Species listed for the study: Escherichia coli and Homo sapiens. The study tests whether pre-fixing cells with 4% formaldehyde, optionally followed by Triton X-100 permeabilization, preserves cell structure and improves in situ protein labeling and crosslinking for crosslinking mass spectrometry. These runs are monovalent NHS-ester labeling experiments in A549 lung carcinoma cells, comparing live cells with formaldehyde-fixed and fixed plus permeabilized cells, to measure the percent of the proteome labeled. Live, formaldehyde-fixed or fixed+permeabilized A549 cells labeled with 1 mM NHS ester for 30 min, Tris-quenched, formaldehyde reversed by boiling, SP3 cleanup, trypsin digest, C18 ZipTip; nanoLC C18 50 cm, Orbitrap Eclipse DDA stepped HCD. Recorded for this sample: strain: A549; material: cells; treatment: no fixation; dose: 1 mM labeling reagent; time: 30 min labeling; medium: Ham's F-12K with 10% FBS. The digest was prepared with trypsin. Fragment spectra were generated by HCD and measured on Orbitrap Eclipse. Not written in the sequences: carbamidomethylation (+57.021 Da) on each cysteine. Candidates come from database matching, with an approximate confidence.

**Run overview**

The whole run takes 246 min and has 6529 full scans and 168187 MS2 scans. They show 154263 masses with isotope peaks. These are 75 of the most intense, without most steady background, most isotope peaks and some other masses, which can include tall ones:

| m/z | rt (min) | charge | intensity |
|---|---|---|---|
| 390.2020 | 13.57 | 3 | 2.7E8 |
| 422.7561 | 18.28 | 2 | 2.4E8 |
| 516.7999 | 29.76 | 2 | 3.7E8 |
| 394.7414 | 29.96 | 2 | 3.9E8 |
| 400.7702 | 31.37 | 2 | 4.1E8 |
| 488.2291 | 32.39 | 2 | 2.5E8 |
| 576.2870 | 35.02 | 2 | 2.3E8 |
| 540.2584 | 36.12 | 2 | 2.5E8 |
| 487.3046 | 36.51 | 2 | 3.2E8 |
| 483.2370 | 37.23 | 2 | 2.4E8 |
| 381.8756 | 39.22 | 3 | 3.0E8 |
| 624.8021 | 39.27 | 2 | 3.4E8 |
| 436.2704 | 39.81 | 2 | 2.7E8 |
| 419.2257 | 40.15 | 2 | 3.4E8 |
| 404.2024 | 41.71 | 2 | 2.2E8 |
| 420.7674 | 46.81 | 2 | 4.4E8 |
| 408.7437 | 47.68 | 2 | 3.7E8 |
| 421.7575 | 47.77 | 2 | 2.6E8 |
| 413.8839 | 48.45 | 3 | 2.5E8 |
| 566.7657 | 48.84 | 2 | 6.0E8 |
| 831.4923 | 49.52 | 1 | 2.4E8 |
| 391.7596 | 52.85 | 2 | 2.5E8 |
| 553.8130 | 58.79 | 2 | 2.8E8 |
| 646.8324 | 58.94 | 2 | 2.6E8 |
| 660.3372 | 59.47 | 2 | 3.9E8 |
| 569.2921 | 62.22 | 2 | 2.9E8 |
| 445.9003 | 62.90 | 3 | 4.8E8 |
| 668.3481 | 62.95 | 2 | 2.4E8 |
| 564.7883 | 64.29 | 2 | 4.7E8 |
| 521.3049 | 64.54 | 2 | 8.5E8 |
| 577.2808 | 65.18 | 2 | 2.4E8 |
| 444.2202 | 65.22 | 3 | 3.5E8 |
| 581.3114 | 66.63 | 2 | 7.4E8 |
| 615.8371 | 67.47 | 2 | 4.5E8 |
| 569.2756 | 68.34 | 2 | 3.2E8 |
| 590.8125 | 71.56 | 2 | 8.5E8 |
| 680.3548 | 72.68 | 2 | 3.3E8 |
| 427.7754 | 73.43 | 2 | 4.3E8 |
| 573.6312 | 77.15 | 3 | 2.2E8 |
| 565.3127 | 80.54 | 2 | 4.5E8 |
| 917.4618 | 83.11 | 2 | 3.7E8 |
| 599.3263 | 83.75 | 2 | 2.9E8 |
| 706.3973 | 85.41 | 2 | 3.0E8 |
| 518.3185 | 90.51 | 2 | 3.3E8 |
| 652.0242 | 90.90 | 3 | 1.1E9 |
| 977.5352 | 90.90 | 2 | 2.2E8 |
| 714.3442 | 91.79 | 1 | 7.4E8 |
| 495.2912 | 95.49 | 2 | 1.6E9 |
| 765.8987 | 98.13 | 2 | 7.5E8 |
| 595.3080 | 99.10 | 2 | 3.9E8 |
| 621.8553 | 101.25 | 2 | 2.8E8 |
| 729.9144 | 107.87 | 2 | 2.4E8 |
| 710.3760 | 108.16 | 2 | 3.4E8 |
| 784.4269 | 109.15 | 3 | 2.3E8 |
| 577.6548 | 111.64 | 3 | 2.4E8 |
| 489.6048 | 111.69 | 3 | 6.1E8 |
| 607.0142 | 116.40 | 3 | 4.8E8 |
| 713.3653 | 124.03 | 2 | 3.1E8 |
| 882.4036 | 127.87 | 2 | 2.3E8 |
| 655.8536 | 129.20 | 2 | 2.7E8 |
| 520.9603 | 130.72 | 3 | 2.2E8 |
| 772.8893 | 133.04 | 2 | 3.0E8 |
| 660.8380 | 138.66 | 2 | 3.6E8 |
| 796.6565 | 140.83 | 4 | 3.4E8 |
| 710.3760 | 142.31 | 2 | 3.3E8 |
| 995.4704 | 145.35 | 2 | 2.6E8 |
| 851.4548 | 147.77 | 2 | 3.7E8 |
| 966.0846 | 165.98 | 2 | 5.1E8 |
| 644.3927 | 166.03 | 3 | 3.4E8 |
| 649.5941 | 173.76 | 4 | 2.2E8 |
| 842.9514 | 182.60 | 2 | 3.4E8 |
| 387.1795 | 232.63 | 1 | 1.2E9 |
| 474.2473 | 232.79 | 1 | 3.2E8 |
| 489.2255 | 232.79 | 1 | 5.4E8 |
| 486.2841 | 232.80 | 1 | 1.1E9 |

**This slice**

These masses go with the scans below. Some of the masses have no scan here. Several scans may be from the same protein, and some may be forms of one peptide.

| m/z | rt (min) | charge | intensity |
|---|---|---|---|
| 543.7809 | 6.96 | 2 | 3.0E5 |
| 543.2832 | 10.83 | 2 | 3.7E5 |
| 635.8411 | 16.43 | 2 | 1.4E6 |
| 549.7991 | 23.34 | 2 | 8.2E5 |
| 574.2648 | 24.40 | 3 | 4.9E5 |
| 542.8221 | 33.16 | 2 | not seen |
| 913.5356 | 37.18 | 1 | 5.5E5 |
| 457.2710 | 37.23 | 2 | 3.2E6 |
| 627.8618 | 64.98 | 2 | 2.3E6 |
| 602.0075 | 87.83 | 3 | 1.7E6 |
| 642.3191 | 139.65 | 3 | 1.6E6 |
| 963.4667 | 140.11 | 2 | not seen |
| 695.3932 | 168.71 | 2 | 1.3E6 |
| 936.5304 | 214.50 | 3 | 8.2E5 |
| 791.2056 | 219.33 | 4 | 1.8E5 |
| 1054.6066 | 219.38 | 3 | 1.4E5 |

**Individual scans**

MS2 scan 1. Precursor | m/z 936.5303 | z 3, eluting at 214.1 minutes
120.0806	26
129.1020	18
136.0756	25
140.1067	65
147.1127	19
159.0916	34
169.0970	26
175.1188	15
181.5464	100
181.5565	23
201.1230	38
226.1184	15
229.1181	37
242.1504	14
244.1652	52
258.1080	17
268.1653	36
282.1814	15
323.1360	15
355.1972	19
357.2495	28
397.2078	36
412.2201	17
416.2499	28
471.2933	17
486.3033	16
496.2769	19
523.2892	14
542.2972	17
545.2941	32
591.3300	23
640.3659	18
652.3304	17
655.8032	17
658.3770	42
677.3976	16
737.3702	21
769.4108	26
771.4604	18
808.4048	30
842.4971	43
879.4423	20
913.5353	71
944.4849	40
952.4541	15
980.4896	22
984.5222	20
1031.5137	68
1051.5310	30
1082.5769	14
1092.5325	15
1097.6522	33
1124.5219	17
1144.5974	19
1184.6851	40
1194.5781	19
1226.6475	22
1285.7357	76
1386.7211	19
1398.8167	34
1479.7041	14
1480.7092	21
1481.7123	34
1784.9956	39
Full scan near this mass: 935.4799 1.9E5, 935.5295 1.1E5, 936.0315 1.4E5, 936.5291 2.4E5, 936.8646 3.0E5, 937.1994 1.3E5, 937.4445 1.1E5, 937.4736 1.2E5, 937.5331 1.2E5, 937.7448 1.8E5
Best candidate: VEPAVSSVVNSIQVLTSK[Propionyl]AAILETAPK (confidence 0.90)
From: Ribosome-binding protein 1 (RRBP1, Q9P2E9)
Peak identities:
y1-H2O	129.1020
y1	147.1127
a2	201.1230
b2	229.1181
y2	244.1652
internal PAV	268.1653
internal PAVS	355.1972
b4	397.2078
y4	416.2499
b5	496.2769
y5	545.2941
y6-H2O	640.3659
b7-H2O	652.3304
y6	658.3770
b8	769.4108
y7	771.4604
y8	842.4971
y9	913.5353
y10	1097.6522
y11	1184.6851
y12	1285.7357
y13	1398.8167

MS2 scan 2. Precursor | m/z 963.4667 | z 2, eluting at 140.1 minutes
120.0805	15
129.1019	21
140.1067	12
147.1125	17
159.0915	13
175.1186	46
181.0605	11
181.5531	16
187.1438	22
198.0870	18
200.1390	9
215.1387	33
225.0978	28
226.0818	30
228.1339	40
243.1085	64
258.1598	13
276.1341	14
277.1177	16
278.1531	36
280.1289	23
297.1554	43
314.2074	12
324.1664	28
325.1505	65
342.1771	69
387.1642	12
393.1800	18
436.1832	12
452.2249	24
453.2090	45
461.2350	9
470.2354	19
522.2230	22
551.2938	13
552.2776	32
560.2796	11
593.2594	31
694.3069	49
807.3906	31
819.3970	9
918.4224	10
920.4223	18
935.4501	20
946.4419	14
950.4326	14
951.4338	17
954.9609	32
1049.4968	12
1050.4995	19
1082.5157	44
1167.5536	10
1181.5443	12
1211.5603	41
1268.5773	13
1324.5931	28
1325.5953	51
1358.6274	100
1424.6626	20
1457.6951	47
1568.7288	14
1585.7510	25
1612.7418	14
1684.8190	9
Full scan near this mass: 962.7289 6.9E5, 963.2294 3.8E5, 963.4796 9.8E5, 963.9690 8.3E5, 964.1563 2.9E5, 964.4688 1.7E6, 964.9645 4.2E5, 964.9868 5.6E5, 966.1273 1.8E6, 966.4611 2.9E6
Best candidate: TLVSTVGSMVFN[Deamidated]EGEAQR (confidence 0.90)
From: Ribosome-binding protein 1 (RRBP1, Q9P2E9)
Peak identities:
immonium F	120.0805
y1	175.1186
a2	187.1438
b2	215.1387
b3	314.2074
y5	560.2796
y8	951.4338
precursor-NH3^2	954.9609
y9	1050.4995
y10	1181.5443
y11	1268.5773
y12	1325.5953
y13	1424.6626
y15	1612.7418

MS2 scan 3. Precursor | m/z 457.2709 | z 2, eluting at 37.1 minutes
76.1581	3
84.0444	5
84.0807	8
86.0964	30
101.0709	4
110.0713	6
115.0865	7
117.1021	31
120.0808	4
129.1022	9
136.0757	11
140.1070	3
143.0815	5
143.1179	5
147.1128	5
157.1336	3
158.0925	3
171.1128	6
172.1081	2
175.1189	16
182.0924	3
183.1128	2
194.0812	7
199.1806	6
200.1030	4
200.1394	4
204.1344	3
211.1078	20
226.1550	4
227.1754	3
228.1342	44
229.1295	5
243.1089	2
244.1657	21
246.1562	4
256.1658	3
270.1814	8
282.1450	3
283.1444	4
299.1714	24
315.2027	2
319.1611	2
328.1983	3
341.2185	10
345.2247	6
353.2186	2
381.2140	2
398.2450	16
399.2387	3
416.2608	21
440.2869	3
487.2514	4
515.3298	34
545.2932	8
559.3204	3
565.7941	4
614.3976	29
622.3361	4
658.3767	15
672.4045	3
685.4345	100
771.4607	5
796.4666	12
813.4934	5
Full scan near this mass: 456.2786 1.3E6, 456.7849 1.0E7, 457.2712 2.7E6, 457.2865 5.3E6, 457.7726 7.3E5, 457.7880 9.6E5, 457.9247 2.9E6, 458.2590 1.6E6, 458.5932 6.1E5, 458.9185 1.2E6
Compared with scan 1, the neutral mass is about 1894.04 Da lighter. Shared peaks include that scan's y1, y2, y5, y6 and y7.
Best candidate: AAILETAPK (confidence 0.99)
From: Ribosome-binding protein 1 (RRBP1, Q9P2E9)
Peak identities:
immonium E-H2O	84.0444
immonium K-NH3	84.0807
immonium L/I	86.0964
a2	115.0865
y1-H2O	129.1022
b2	143.0815
y1	147.1128
y2-H2O	226.1550
y2	244.1657
b3	256.1658
y3	315.2027
y5	545.2932
y6	658.3767
y7	771.4607

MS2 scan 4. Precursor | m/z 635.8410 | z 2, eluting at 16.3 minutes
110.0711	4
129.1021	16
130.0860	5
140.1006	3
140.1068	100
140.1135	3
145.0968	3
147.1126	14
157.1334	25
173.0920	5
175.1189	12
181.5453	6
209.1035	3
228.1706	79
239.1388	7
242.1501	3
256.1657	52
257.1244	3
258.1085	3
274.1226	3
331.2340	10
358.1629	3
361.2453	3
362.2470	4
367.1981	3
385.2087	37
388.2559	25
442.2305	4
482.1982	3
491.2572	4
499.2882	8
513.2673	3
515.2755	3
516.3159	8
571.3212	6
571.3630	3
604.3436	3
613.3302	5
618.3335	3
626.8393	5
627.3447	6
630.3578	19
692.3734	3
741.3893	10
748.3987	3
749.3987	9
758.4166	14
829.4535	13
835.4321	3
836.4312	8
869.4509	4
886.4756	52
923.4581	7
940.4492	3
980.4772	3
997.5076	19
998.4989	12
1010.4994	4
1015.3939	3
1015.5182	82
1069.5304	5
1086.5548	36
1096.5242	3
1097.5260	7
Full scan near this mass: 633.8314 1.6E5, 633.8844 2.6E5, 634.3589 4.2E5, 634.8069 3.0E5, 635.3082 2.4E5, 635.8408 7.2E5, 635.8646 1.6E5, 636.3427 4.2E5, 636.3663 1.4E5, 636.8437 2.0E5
Best candidate: K[Propionyl]AEGAQNQGK[Propionyl]K (confidence 0.90)
From: Ribosome-binding protein 1 (RRBP1, Q9P2E9)
Peak identities:
y1-H2O	129.1021
y1-NH3	130.0860
y1	147.1126
a1	157.1334
a2	228.1706
b2-NH3	239.1388
internal GK[Propionyl]	242.1501
b2	256.1657
internal GAQ	257.1244
internal AEG	258.1085
y2	331.2340
b3-H2O	367.1981
b3	385.2087
y3	388.2559
b4	442.2305
y4-NH3	499.2882
b5	513.2673
y4	516.3159
y5-NH3	613.3302
precursor-H2O^2	626.8393
precursor-H2O^2+i	627.3447
y5	630.3578
y6-NH3	741.3893
y6	758.4166
y7	829.4535
y8-NH3	869.4509
y8	886.4756
b9	940.4492
y9-H2O	997.5076
y9-NH3	998.4989
y9	1015.5182
y10-NH3	1069.5304
y10	1086.5548

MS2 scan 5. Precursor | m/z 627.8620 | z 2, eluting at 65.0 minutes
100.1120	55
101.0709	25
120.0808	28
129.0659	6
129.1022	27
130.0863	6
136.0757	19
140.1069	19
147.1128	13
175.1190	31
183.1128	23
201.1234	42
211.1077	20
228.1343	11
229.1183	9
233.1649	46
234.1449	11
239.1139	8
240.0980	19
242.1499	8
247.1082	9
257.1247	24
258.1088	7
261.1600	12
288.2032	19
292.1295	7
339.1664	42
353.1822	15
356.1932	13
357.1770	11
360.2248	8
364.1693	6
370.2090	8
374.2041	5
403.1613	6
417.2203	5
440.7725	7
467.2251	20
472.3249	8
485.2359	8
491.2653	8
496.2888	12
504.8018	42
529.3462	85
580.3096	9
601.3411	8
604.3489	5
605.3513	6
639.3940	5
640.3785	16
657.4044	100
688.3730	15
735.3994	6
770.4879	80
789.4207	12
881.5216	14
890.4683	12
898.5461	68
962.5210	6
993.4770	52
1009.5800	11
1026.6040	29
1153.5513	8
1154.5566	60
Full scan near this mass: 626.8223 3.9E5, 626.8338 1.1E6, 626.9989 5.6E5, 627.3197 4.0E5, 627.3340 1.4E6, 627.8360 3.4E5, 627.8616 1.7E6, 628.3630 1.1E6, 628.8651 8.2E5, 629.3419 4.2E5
Best candidate: EVQQLQGK[Propionyl]IR (confidence 0.90)
From: Ribosome-binding protein 1 (RRBP1, Q9P2E9)
Peak identities:
immonium Q	101.0709
y1	175.1190
a2	201.1234
b2-H2O	211.1077
internal VQ	228.1343
b2	229.1183
internal QL	242.1499
internal QQ	257.1247
y2	288.2032
b3-H2O	339.1664
internal VQQ	356.1932
b3	357.1770
internal QQL	370.2090
b4-H2O	467.2251
y3	472.3249
b4	485.2359
y4	529.3462
b5-H2O	580.3096
y5-NH3	640.3785
y5	657.4044
y6	770.4879
y7-NH3	881.5216
y7	898.5461
y8-NH3	1009.5800
y8	1026.6040

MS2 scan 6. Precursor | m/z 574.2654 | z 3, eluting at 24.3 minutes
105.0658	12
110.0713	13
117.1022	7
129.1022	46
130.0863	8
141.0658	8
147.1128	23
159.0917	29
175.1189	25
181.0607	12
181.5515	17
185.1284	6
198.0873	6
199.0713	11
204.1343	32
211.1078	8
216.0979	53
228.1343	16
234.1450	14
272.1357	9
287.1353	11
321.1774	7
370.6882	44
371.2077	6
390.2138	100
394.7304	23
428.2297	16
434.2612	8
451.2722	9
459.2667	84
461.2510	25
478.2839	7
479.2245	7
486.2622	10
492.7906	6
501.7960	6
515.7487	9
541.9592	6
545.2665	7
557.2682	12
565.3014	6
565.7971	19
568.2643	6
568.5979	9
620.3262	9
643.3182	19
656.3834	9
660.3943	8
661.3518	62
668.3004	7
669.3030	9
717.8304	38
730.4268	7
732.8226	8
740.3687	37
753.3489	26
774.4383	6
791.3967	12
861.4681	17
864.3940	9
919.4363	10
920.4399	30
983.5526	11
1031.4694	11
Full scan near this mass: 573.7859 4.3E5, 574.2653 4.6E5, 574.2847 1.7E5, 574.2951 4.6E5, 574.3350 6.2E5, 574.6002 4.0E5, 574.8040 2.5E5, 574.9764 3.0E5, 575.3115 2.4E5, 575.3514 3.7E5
Best candidate: SQAPCANKDEADLSSK (confidence 0.99)
From: Transmembrane protein 209 (TMEM209, Q96SK2)
Peak identities:
y1-H2O	129.1022
y1-NH3	130.0863
y1	147.1128
b2-H2O	198.0873
b2-NH3	199.0713
b2	216.0979
y2	234.1450
b3	287.1353
y3	321.1774
y4	434.2612
precursor-H2O^3	568.2643
precursor-H2O^3+i	568.5979
y6	620.3262
y12^2	669.3030
y13^2	717.8304
y14^2	753.3489
y8	864.3940

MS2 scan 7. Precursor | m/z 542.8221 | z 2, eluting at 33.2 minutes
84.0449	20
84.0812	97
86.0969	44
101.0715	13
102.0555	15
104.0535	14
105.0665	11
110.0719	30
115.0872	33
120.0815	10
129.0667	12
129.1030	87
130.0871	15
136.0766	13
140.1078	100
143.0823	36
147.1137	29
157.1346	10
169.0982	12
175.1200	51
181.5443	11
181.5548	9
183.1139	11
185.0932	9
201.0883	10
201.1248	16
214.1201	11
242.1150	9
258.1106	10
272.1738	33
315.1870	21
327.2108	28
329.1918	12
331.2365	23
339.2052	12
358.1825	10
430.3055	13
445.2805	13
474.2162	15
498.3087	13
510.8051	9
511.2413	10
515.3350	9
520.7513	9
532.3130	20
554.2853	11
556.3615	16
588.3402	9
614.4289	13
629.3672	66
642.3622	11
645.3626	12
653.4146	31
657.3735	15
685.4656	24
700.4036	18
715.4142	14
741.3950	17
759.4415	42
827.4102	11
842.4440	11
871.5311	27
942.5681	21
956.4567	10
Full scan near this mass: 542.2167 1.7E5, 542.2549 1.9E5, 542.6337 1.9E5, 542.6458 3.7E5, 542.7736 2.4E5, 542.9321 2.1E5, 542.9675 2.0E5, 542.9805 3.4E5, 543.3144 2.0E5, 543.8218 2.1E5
Best candidate: AAAGEAK[Propionyl]VK[Propionyl]K (confidence 0.90)
From: Ribosome-binding protein 1 (RRBP1, Q9P2E9)
Peak identities:
immonium E-H2O	84.0449
immonium K-NH3	84.0812
immonium E	102.0555
a2	115.0872
y1-H2O	129.1030
y1-NH3	130.0871
b2	143.0823
y1	147.1137
b3	214.1201
y2	331.2365
y3	430.3055
y4	614.4289
y5	685.4656
y7	871.5311
y8	942.5681

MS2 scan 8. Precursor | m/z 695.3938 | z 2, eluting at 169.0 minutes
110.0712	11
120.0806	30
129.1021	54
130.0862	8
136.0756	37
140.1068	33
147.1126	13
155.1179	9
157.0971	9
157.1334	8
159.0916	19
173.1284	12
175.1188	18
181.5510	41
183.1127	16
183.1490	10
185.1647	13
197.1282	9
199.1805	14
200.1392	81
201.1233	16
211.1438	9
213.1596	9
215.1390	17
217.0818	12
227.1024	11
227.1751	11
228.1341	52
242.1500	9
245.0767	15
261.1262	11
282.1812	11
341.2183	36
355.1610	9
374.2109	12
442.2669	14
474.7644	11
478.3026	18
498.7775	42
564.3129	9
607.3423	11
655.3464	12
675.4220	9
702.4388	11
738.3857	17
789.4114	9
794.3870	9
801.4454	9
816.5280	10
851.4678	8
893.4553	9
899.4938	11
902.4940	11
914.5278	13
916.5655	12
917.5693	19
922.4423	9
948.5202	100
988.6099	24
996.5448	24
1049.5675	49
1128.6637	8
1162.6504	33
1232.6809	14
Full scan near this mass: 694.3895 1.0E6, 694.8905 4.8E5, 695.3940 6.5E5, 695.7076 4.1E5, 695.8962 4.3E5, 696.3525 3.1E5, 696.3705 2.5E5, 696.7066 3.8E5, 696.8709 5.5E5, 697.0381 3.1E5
Best candidate: NLLTPLMEK[Propionyl]FK (confidence 0.90)
From: Exportin-T (XPOT, O43592)
Peak identities:
immonium F	120.0806
y1-H2O	129.1021
y1-NH3	130.0862
y1	147.1126
a2	200.1392
b2	228.1341
b3	341.2183
b4	442.2669
y7^2	474.7644
y3	478.3026
y4	607.3423
internal PLMEK[Propionyl]	655.3464
y5	738.3857
y6	851.4678
y7	948.5202
y8	1049.5675
y9	1162.6504

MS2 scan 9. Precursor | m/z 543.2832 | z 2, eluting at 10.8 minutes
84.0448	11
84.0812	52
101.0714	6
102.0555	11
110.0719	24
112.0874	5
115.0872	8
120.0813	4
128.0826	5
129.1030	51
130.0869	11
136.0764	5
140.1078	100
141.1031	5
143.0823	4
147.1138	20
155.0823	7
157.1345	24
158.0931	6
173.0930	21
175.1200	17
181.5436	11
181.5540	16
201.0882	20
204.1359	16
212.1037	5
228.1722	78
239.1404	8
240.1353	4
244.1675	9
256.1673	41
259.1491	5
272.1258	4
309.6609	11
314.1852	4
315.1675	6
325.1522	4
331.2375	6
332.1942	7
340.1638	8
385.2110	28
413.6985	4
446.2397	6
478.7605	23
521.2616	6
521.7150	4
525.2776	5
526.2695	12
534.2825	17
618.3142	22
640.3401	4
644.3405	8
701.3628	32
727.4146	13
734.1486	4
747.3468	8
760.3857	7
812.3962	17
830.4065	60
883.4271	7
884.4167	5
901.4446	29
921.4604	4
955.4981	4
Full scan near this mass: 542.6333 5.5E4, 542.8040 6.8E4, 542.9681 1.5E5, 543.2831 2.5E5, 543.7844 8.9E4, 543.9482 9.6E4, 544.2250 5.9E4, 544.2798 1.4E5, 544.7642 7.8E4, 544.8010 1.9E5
Best candidate: K[Propionyl]AEGTPNQGK (confidence 0.85) or [Propionyl]-KAEGTPNQGK (confidence 0.05)
These differ only in where the modification sits.
From: Ribosome-binding protein 1 (RRBP1, Q9P2E9)
Peak identities (top candidate):
immonium E-H2O	84.0448
immonium K-NH3	84.0812
immonium Q	101.0714
immonium E	102.0555
y1-H2O	129.1030
y1-NH3	130.0869
y1	147.1138
a1	157.1345
internal AE-CO	173.0930
internal AE	201.0882
y2	204.1359
internal PN	212.1037
a2	228.1722
b2-NH3	239.1404
b2	256.1673
y3-H2O	314.1852
y3-NH3	315.1675
y3	332.1942
internal PNQ	340.1638
b3	385.2110
y4	446.2397
y5-NH3	526.2695
precursor-H2O^2	534.2825
b6	640.3401
y6	644.3405
y7	701.3628
y8-H2O	812.3962
y8	830.4065
y9-H2O	883.4271
y9-NH3	884.4167
y9	901.4446

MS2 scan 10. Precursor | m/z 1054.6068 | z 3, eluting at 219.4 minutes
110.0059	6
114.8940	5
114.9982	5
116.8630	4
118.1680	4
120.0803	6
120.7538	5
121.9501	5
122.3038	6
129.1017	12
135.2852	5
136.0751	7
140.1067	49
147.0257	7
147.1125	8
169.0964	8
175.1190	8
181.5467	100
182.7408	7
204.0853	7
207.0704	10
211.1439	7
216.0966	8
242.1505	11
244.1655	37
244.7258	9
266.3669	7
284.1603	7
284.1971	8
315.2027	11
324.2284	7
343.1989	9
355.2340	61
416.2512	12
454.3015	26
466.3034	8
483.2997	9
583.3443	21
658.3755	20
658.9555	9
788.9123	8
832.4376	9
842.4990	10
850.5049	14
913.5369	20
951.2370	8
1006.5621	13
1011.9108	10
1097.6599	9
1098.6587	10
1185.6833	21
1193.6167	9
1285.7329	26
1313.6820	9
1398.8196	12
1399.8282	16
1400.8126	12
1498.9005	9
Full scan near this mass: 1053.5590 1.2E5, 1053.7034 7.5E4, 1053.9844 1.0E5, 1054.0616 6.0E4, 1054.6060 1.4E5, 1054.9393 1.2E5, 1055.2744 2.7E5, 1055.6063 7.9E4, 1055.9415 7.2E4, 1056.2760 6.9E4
Best candidate: VAK[Propionyl]VEPAVSSVVNSIQVLTSK[Propionyl]AAILETAPK (confidence 0.40)
From: Ribosome-binding protein 1 (RRBP1, Q9P2E9), if the peptide is right
Peak identities:
y1-H2O	129.1017
y1	147.1125
y2	244.1655
y3	315.2027
internal SK[Propionyl]A	343.1989
b3	355.2340
y4	416.2512
b4	454.3015
b5	583.3443
y6	658.3755
y8	842.4990
b8	850.5049
y9	913.5369
b10-H2O	1006.5621
y10	1097.6599
y10+i	1098.6587
y12	1285.7329
y13	1398.8196
y13+i	1399.8282

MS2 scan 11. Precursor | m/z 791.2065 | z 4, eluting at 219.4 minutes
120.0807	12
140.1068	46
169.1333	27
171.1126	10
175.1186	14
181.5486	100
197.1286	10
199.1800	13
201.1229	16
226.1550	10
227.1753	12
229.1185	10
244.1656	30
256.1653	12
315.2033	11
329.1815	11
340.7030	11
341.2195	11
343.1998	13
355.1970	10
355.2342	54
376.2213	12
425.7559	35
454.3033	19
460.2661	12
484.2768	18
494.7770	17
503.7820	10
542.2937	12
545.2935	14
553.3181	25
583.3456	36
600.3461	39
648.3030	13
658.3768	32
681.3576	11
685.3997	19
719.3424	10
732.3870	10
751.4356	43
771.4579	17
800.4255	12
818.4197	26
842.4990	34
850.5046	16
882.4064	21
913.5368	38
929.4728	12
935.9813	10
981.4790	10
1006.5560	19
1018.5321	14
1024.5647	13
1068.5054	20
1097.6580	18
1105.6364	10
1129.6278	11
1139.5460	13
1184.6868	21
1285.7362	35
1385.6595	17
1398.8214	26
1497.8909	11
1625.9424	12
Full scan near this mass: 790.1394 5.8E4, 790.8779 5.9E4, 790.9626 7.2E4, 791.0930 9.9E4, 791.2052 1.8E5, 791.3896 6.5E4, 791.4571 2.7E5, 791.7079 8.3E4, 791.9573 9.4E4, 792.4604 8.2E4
Compared with scan 1, the neutral mass is about 354.23 Da heavier. Recurring here: that scan's y6, y7, y8, y9, y10, y11, y12 and y13. Moved by the same mass: scan 1's b2 to 583.3456 (b5 here), b4 to 751.4356 (b7 here), b5 to 850.5046 (b8 here).
Best candidate: VAK[Propionyl]VEPAVSSVVNSIQVLTSK[Propionyl]AAILETAPK (confidence 0.90)
From: Ribosome-binding protein 1 (RRBP1, Q9P2E9)
Peak identities:
b2	171.1126
internal IL-CO	199.1800
internal SI	201.1229
y2-H2O	226.1550
internal IL	227.1753
internal VE	229.1185
y2	244.1656
internal AK[Propionyl]	256.1653
y3	315.2033
internal SIQ	329.1815
b6^2	340.7030
internal IQV	341.2195
internal SK[Propionyl]A	343.1998
internal PAVS	355.1970
b3	355.2342
b7^2	376.2213
b8^2	425.7559
b4	454.3033
b9-H2O^2	460.2661
internal AK[Propionyl]VE	484.2768
b10-H2O^2	503.7820
y5	545.2935
b11-H2O^2	553.3181
b5	583.3456
y6	658.3768
b7	751.4356
y7	771.4579
y8	842.4990
b8	850.5046
y9	913.5368
b10-H2O	1006.5560
b10	1024.5647
y10	1097.6580
b11-H2O	1105.6364
y11	1184.6868
y12	1285.7362
y13	1398.8214
y14	1497.8909
y15	1625.9424

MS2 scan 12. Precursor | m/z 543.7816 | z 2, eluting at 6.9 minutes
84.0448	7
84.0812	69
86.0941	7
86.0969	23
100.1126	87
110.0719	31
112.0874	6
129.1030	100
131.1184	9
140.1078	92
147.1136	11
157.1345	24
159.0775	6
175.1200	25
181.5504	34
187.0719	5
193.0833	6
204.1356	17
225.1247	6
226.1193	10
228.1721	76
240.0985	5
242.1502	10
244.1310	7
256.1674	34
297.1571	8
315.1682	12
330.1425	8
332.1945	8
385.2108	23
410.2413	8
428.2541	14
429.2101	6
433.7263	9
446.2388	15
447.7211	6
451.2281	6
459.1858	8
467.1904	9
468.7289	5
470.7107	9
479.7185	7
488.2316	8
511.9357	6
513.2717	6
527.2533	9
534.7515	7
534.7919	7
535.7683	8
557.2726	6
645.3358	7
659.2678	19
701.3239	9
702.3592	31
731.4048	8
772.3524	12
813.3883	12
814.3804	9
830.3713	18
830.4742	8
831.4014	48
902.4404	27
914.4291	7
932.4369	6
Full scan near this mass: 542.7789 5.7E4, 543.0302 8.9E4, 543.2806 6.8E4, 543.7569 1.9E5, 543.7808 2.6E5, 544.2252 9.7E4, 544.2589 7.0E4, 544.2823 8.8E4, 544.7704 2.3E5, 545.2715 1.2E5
Against scan 4, the neutral mass is about 184.12 Da lighter. The peaks in common include that scan's b2, b3, b5 and y1. Shifted by that mass: scan 4's y3 to 204.1356 (y2 here), y4 to 332.1945 (y3 here), y5 to 446.2388 (y4 here), y7 to 645.3358 (y6 here), y8 to 702.3592 (y7 here).
Best candidate: K[Propionyl]AEGAQNQGK (confidence 0.90)
From: Ribosome-binding protein 1 (RRBP1, Q9P2E9)
Peak identities:
immonium E-H2O	84.0448
immonium K-NH3	84.0812
y1-H2O	129.1030
y1	147.1136
a1	157.1345
y2	204.1356
a2	228.1721
b2	256.1674
y3-NH3	315.1682
y3	332.1945
b3	385.2108
y4-NH3	429.2101
y4	446.2388
b5	513.2717
y5-NH3	557.2726
y6	645.3358
y7	702.3592
y8-H2O	813.3883
y8-NH3	814.3804
y8	831.4014
y9	902.4404

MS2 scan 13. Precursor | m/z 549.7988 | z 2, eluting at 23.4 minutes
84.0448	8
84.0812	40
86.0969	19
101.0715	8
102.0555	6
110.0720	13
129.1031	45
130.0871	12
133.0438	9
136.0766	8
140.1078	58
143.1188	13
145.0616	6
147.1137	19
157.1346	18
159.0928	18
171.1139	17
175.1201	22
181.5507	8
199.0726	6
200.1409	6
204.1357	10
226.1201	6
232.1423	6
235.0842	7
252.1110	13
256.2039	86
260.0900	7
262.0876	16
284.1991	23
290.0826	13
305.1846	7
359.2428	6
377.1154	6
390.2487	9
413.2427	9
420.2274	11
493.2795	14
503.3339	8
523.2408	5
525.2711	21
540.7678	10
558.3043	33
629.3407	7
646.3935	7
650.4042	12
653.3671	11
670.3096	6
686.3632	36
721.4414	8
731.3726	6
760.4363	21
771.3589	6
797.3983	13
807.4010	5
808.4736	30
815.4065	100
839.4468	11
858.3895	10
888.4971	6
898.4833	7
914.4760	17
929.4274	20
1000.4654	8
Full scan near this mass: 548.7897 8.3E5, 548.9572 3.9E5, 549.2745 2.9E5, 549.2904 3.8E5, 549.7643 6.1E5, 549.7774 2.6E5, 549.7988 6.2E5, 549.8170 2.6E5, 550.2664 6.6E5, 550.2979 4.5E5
Best candidate: K[Propionyl]VEGAPTQGR (confidence 0.90)
From: Ribosome-binding protein 1 (RRBP1, Q9P2E9)
Peak identities:
immonium E-H2O	84.0448
immonium Q	101.0715
immonium E	102.0555
a1	157.1346
y1	175.1201
internal GAP	226.1201
y2	232.1423
a2	256.2039
b2	284.1991
b3	413.2427
y5	558.3043
y6	629.3407
y7	686.3632
y8-H2O	797.3983
y8	815.4065
y9	914.4760

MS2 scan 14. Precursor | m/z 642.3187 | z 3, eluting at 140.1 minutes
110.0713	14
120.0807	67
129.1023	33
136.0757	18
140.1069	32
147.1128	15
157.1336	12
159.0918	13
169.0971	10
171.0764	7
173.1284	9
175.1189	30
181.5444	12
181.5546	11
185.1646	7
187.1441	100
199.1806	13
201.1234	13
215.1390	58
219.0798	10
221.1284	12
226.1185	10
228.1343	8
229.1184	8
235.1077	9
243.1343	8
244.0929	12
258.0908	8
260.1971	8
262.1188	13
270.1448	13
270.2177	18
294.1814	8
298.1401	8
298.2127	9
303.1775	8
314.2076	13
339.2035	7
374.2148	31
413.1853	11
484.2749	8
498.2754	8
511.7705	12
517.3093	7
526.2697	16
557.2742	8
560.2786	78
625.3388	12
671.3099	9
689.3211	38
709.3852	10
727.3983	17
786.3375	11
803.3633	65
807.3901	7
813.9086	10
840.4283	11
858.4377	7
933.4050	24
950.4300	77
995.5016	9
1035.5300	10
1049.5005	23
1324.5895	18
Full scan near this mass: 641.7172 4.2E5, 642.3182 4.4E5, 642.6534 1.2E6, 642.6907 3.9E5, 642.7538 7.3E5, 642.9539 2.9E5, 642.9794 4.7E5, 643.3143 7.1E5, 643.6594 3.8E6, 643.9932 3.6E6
Relative to scan 2, the neutral mass is about 0.98 Da lighter. The peaks in common include that scan's b2, b3, y1 and y5. Moved by the same mass: that scan's y8 to 950.4300, y9 to 1049.5005, y12 to 1324.5895.
Best candidate: TLVSTVGSMVFNEGEAQR (confidence 0.99)
From: Ribosome-binding protein 1 (RRBP1, Q9P2E9)
Peak identities:
immonium F	120.0807
internal TV-CO	173.1284
y1	175.1189
a2	187.1441
internal TV	201.1234
b2	215.1390
internal SM	219.0798
internal NE	244.0929
internal FN	262.1188
y2	303.1775
b3	314.2076
y3	374.2148
b5-H2O	484.2749
y5	560.2786
y6-H2O	671.3099
y6	689.3211
b8-H2O	727.3983
y7-NH3	786.3375
y7	803.3633
b9-H2O	858.4377
y8-NH3	933.4050
y8	950.4300
y9	1049.5005
y12	1324.5895

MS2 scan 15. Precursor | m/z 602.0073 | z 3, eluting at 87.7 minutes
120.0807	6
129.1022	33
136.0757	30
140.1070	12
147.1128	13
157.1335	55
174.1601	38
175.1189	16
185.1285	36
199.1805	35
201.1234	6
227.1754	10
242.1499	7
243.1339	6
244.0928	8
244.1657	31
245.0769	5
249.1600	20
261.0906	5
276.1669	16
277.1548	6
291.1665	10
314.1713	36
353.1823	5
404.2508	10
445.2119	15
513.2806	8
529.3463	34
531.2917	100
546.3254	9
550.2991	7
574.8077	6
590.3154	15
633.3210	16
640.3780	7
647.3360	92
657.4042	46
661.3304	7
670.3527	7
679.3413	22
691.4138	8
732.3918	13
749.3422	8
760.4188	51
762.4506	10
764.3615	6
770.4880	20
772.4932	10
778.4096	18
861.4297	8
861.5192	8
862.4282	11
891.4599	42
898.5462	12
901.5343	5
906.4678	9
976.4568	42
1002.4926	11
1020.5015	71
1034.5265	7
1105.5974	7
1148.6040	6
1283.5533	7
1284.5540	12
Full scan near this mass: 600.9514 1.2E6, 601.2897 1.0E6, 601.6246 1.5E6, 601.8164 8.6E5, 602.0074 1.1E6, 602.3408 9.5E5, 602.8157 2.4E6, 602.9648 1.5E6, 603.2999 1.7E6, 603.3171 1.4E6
Relative to scan 5, this peptide measures about 549.29 Da heavier. Recurring here: that scan's y1, y4, y5, y6 and y7. Shifted by that mass: scan 5's b2 to 778.4096 (b6 here), b3 to 906.4678 (b7 here), b4 to 1034.5265 (b8 here).
Best candidate: EHVK[Propionyl]EVQQLQGK[Propionyl]IR (confidence 0.85)
From: Ribosome-binding protein 1 (RRBP1, Q9P2E9)
Peak identities:
y1	175.1189
y4	529.3463
b4	550.2991
y5-NH3	640.3780
y5	657.4042
b5-H2O	661.3304
b5	679.3413
y6	770.4880
b6	778.4096
y7	898.5462
b7	906.4678
b8	1034.5265

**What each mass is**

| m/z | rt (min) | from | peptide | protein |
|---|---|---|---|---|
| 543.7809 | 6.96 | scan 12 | K[Propionyl]AEGAQNQGK | RRBP1 |
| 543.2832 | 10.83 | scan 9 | K[Propionyl]AEGTPNQGK (site uncertain) | RRBP1 |
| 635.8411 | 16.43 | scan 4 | K[Propionyl]AEGAQNQGK[Propionyl]K | RRBP1 |
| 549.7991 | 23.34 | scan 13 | K[Propionyl]VEGAPTQGR | RRBP1 |
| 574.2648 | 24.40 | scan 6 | SQAPCANKDEADLSSK | TMEM209 |
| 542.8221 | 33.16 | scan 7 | AAAGEAK[Propionyl]VK[Propionyl]K | RRBP1 |
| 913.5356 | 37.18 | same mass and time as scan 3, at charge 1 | AAILETAPK | RRBP1 |
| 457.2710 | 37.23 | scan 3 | AAILETAPK | RRBP1 |
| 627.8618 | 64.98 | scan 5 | EVQQLQGK[Propionyl]IR | RRBP1 |
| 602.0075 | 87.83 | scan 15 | EHVK[Propionyl]EVQQLQGK[Propionyl]IR | RRBP1 |
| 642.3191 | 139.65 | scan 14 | TLVSTVGSMVFNEGEAQR | RRBP1 |
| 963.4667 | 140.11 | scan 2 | TLVSTVGSMVFN[Deamidated]EGEAQR | RRBP1 |
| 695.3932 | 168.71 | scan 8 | NLLTPLMEK[Propionyl]FK | XPOT |
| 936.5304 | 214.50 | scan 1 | VEPAVSSVVNSIQVLTSK[Propionyl]AAILETAPK | RRBP1 |
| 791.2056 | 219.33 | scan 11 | VAK[Propionyl]VEPAVSSVVNSIQVLTSK[Propionyl]AAILETAPK | RRBP1 |
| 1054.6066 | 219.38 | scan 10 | VAK[Propionyl]VEPAVSSVVNSIQVLTSK[Propionyl]AAILETAPK (only a guess) | RRBP1, if the peptide is right |

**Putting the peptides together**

- Scans 1, 2, 3, 4, 5, 7, 9, 11, 12, 13, 14 and 15: 11 peptides of Ribosome-binding protein 1 (RRBP1, Q9P2E9). These scans cover residues 146-175, 221-230, 261-271, 281-290, 652-669, 737-746 and 768-781 of its 1410 residues. Scan 10 may belong here too.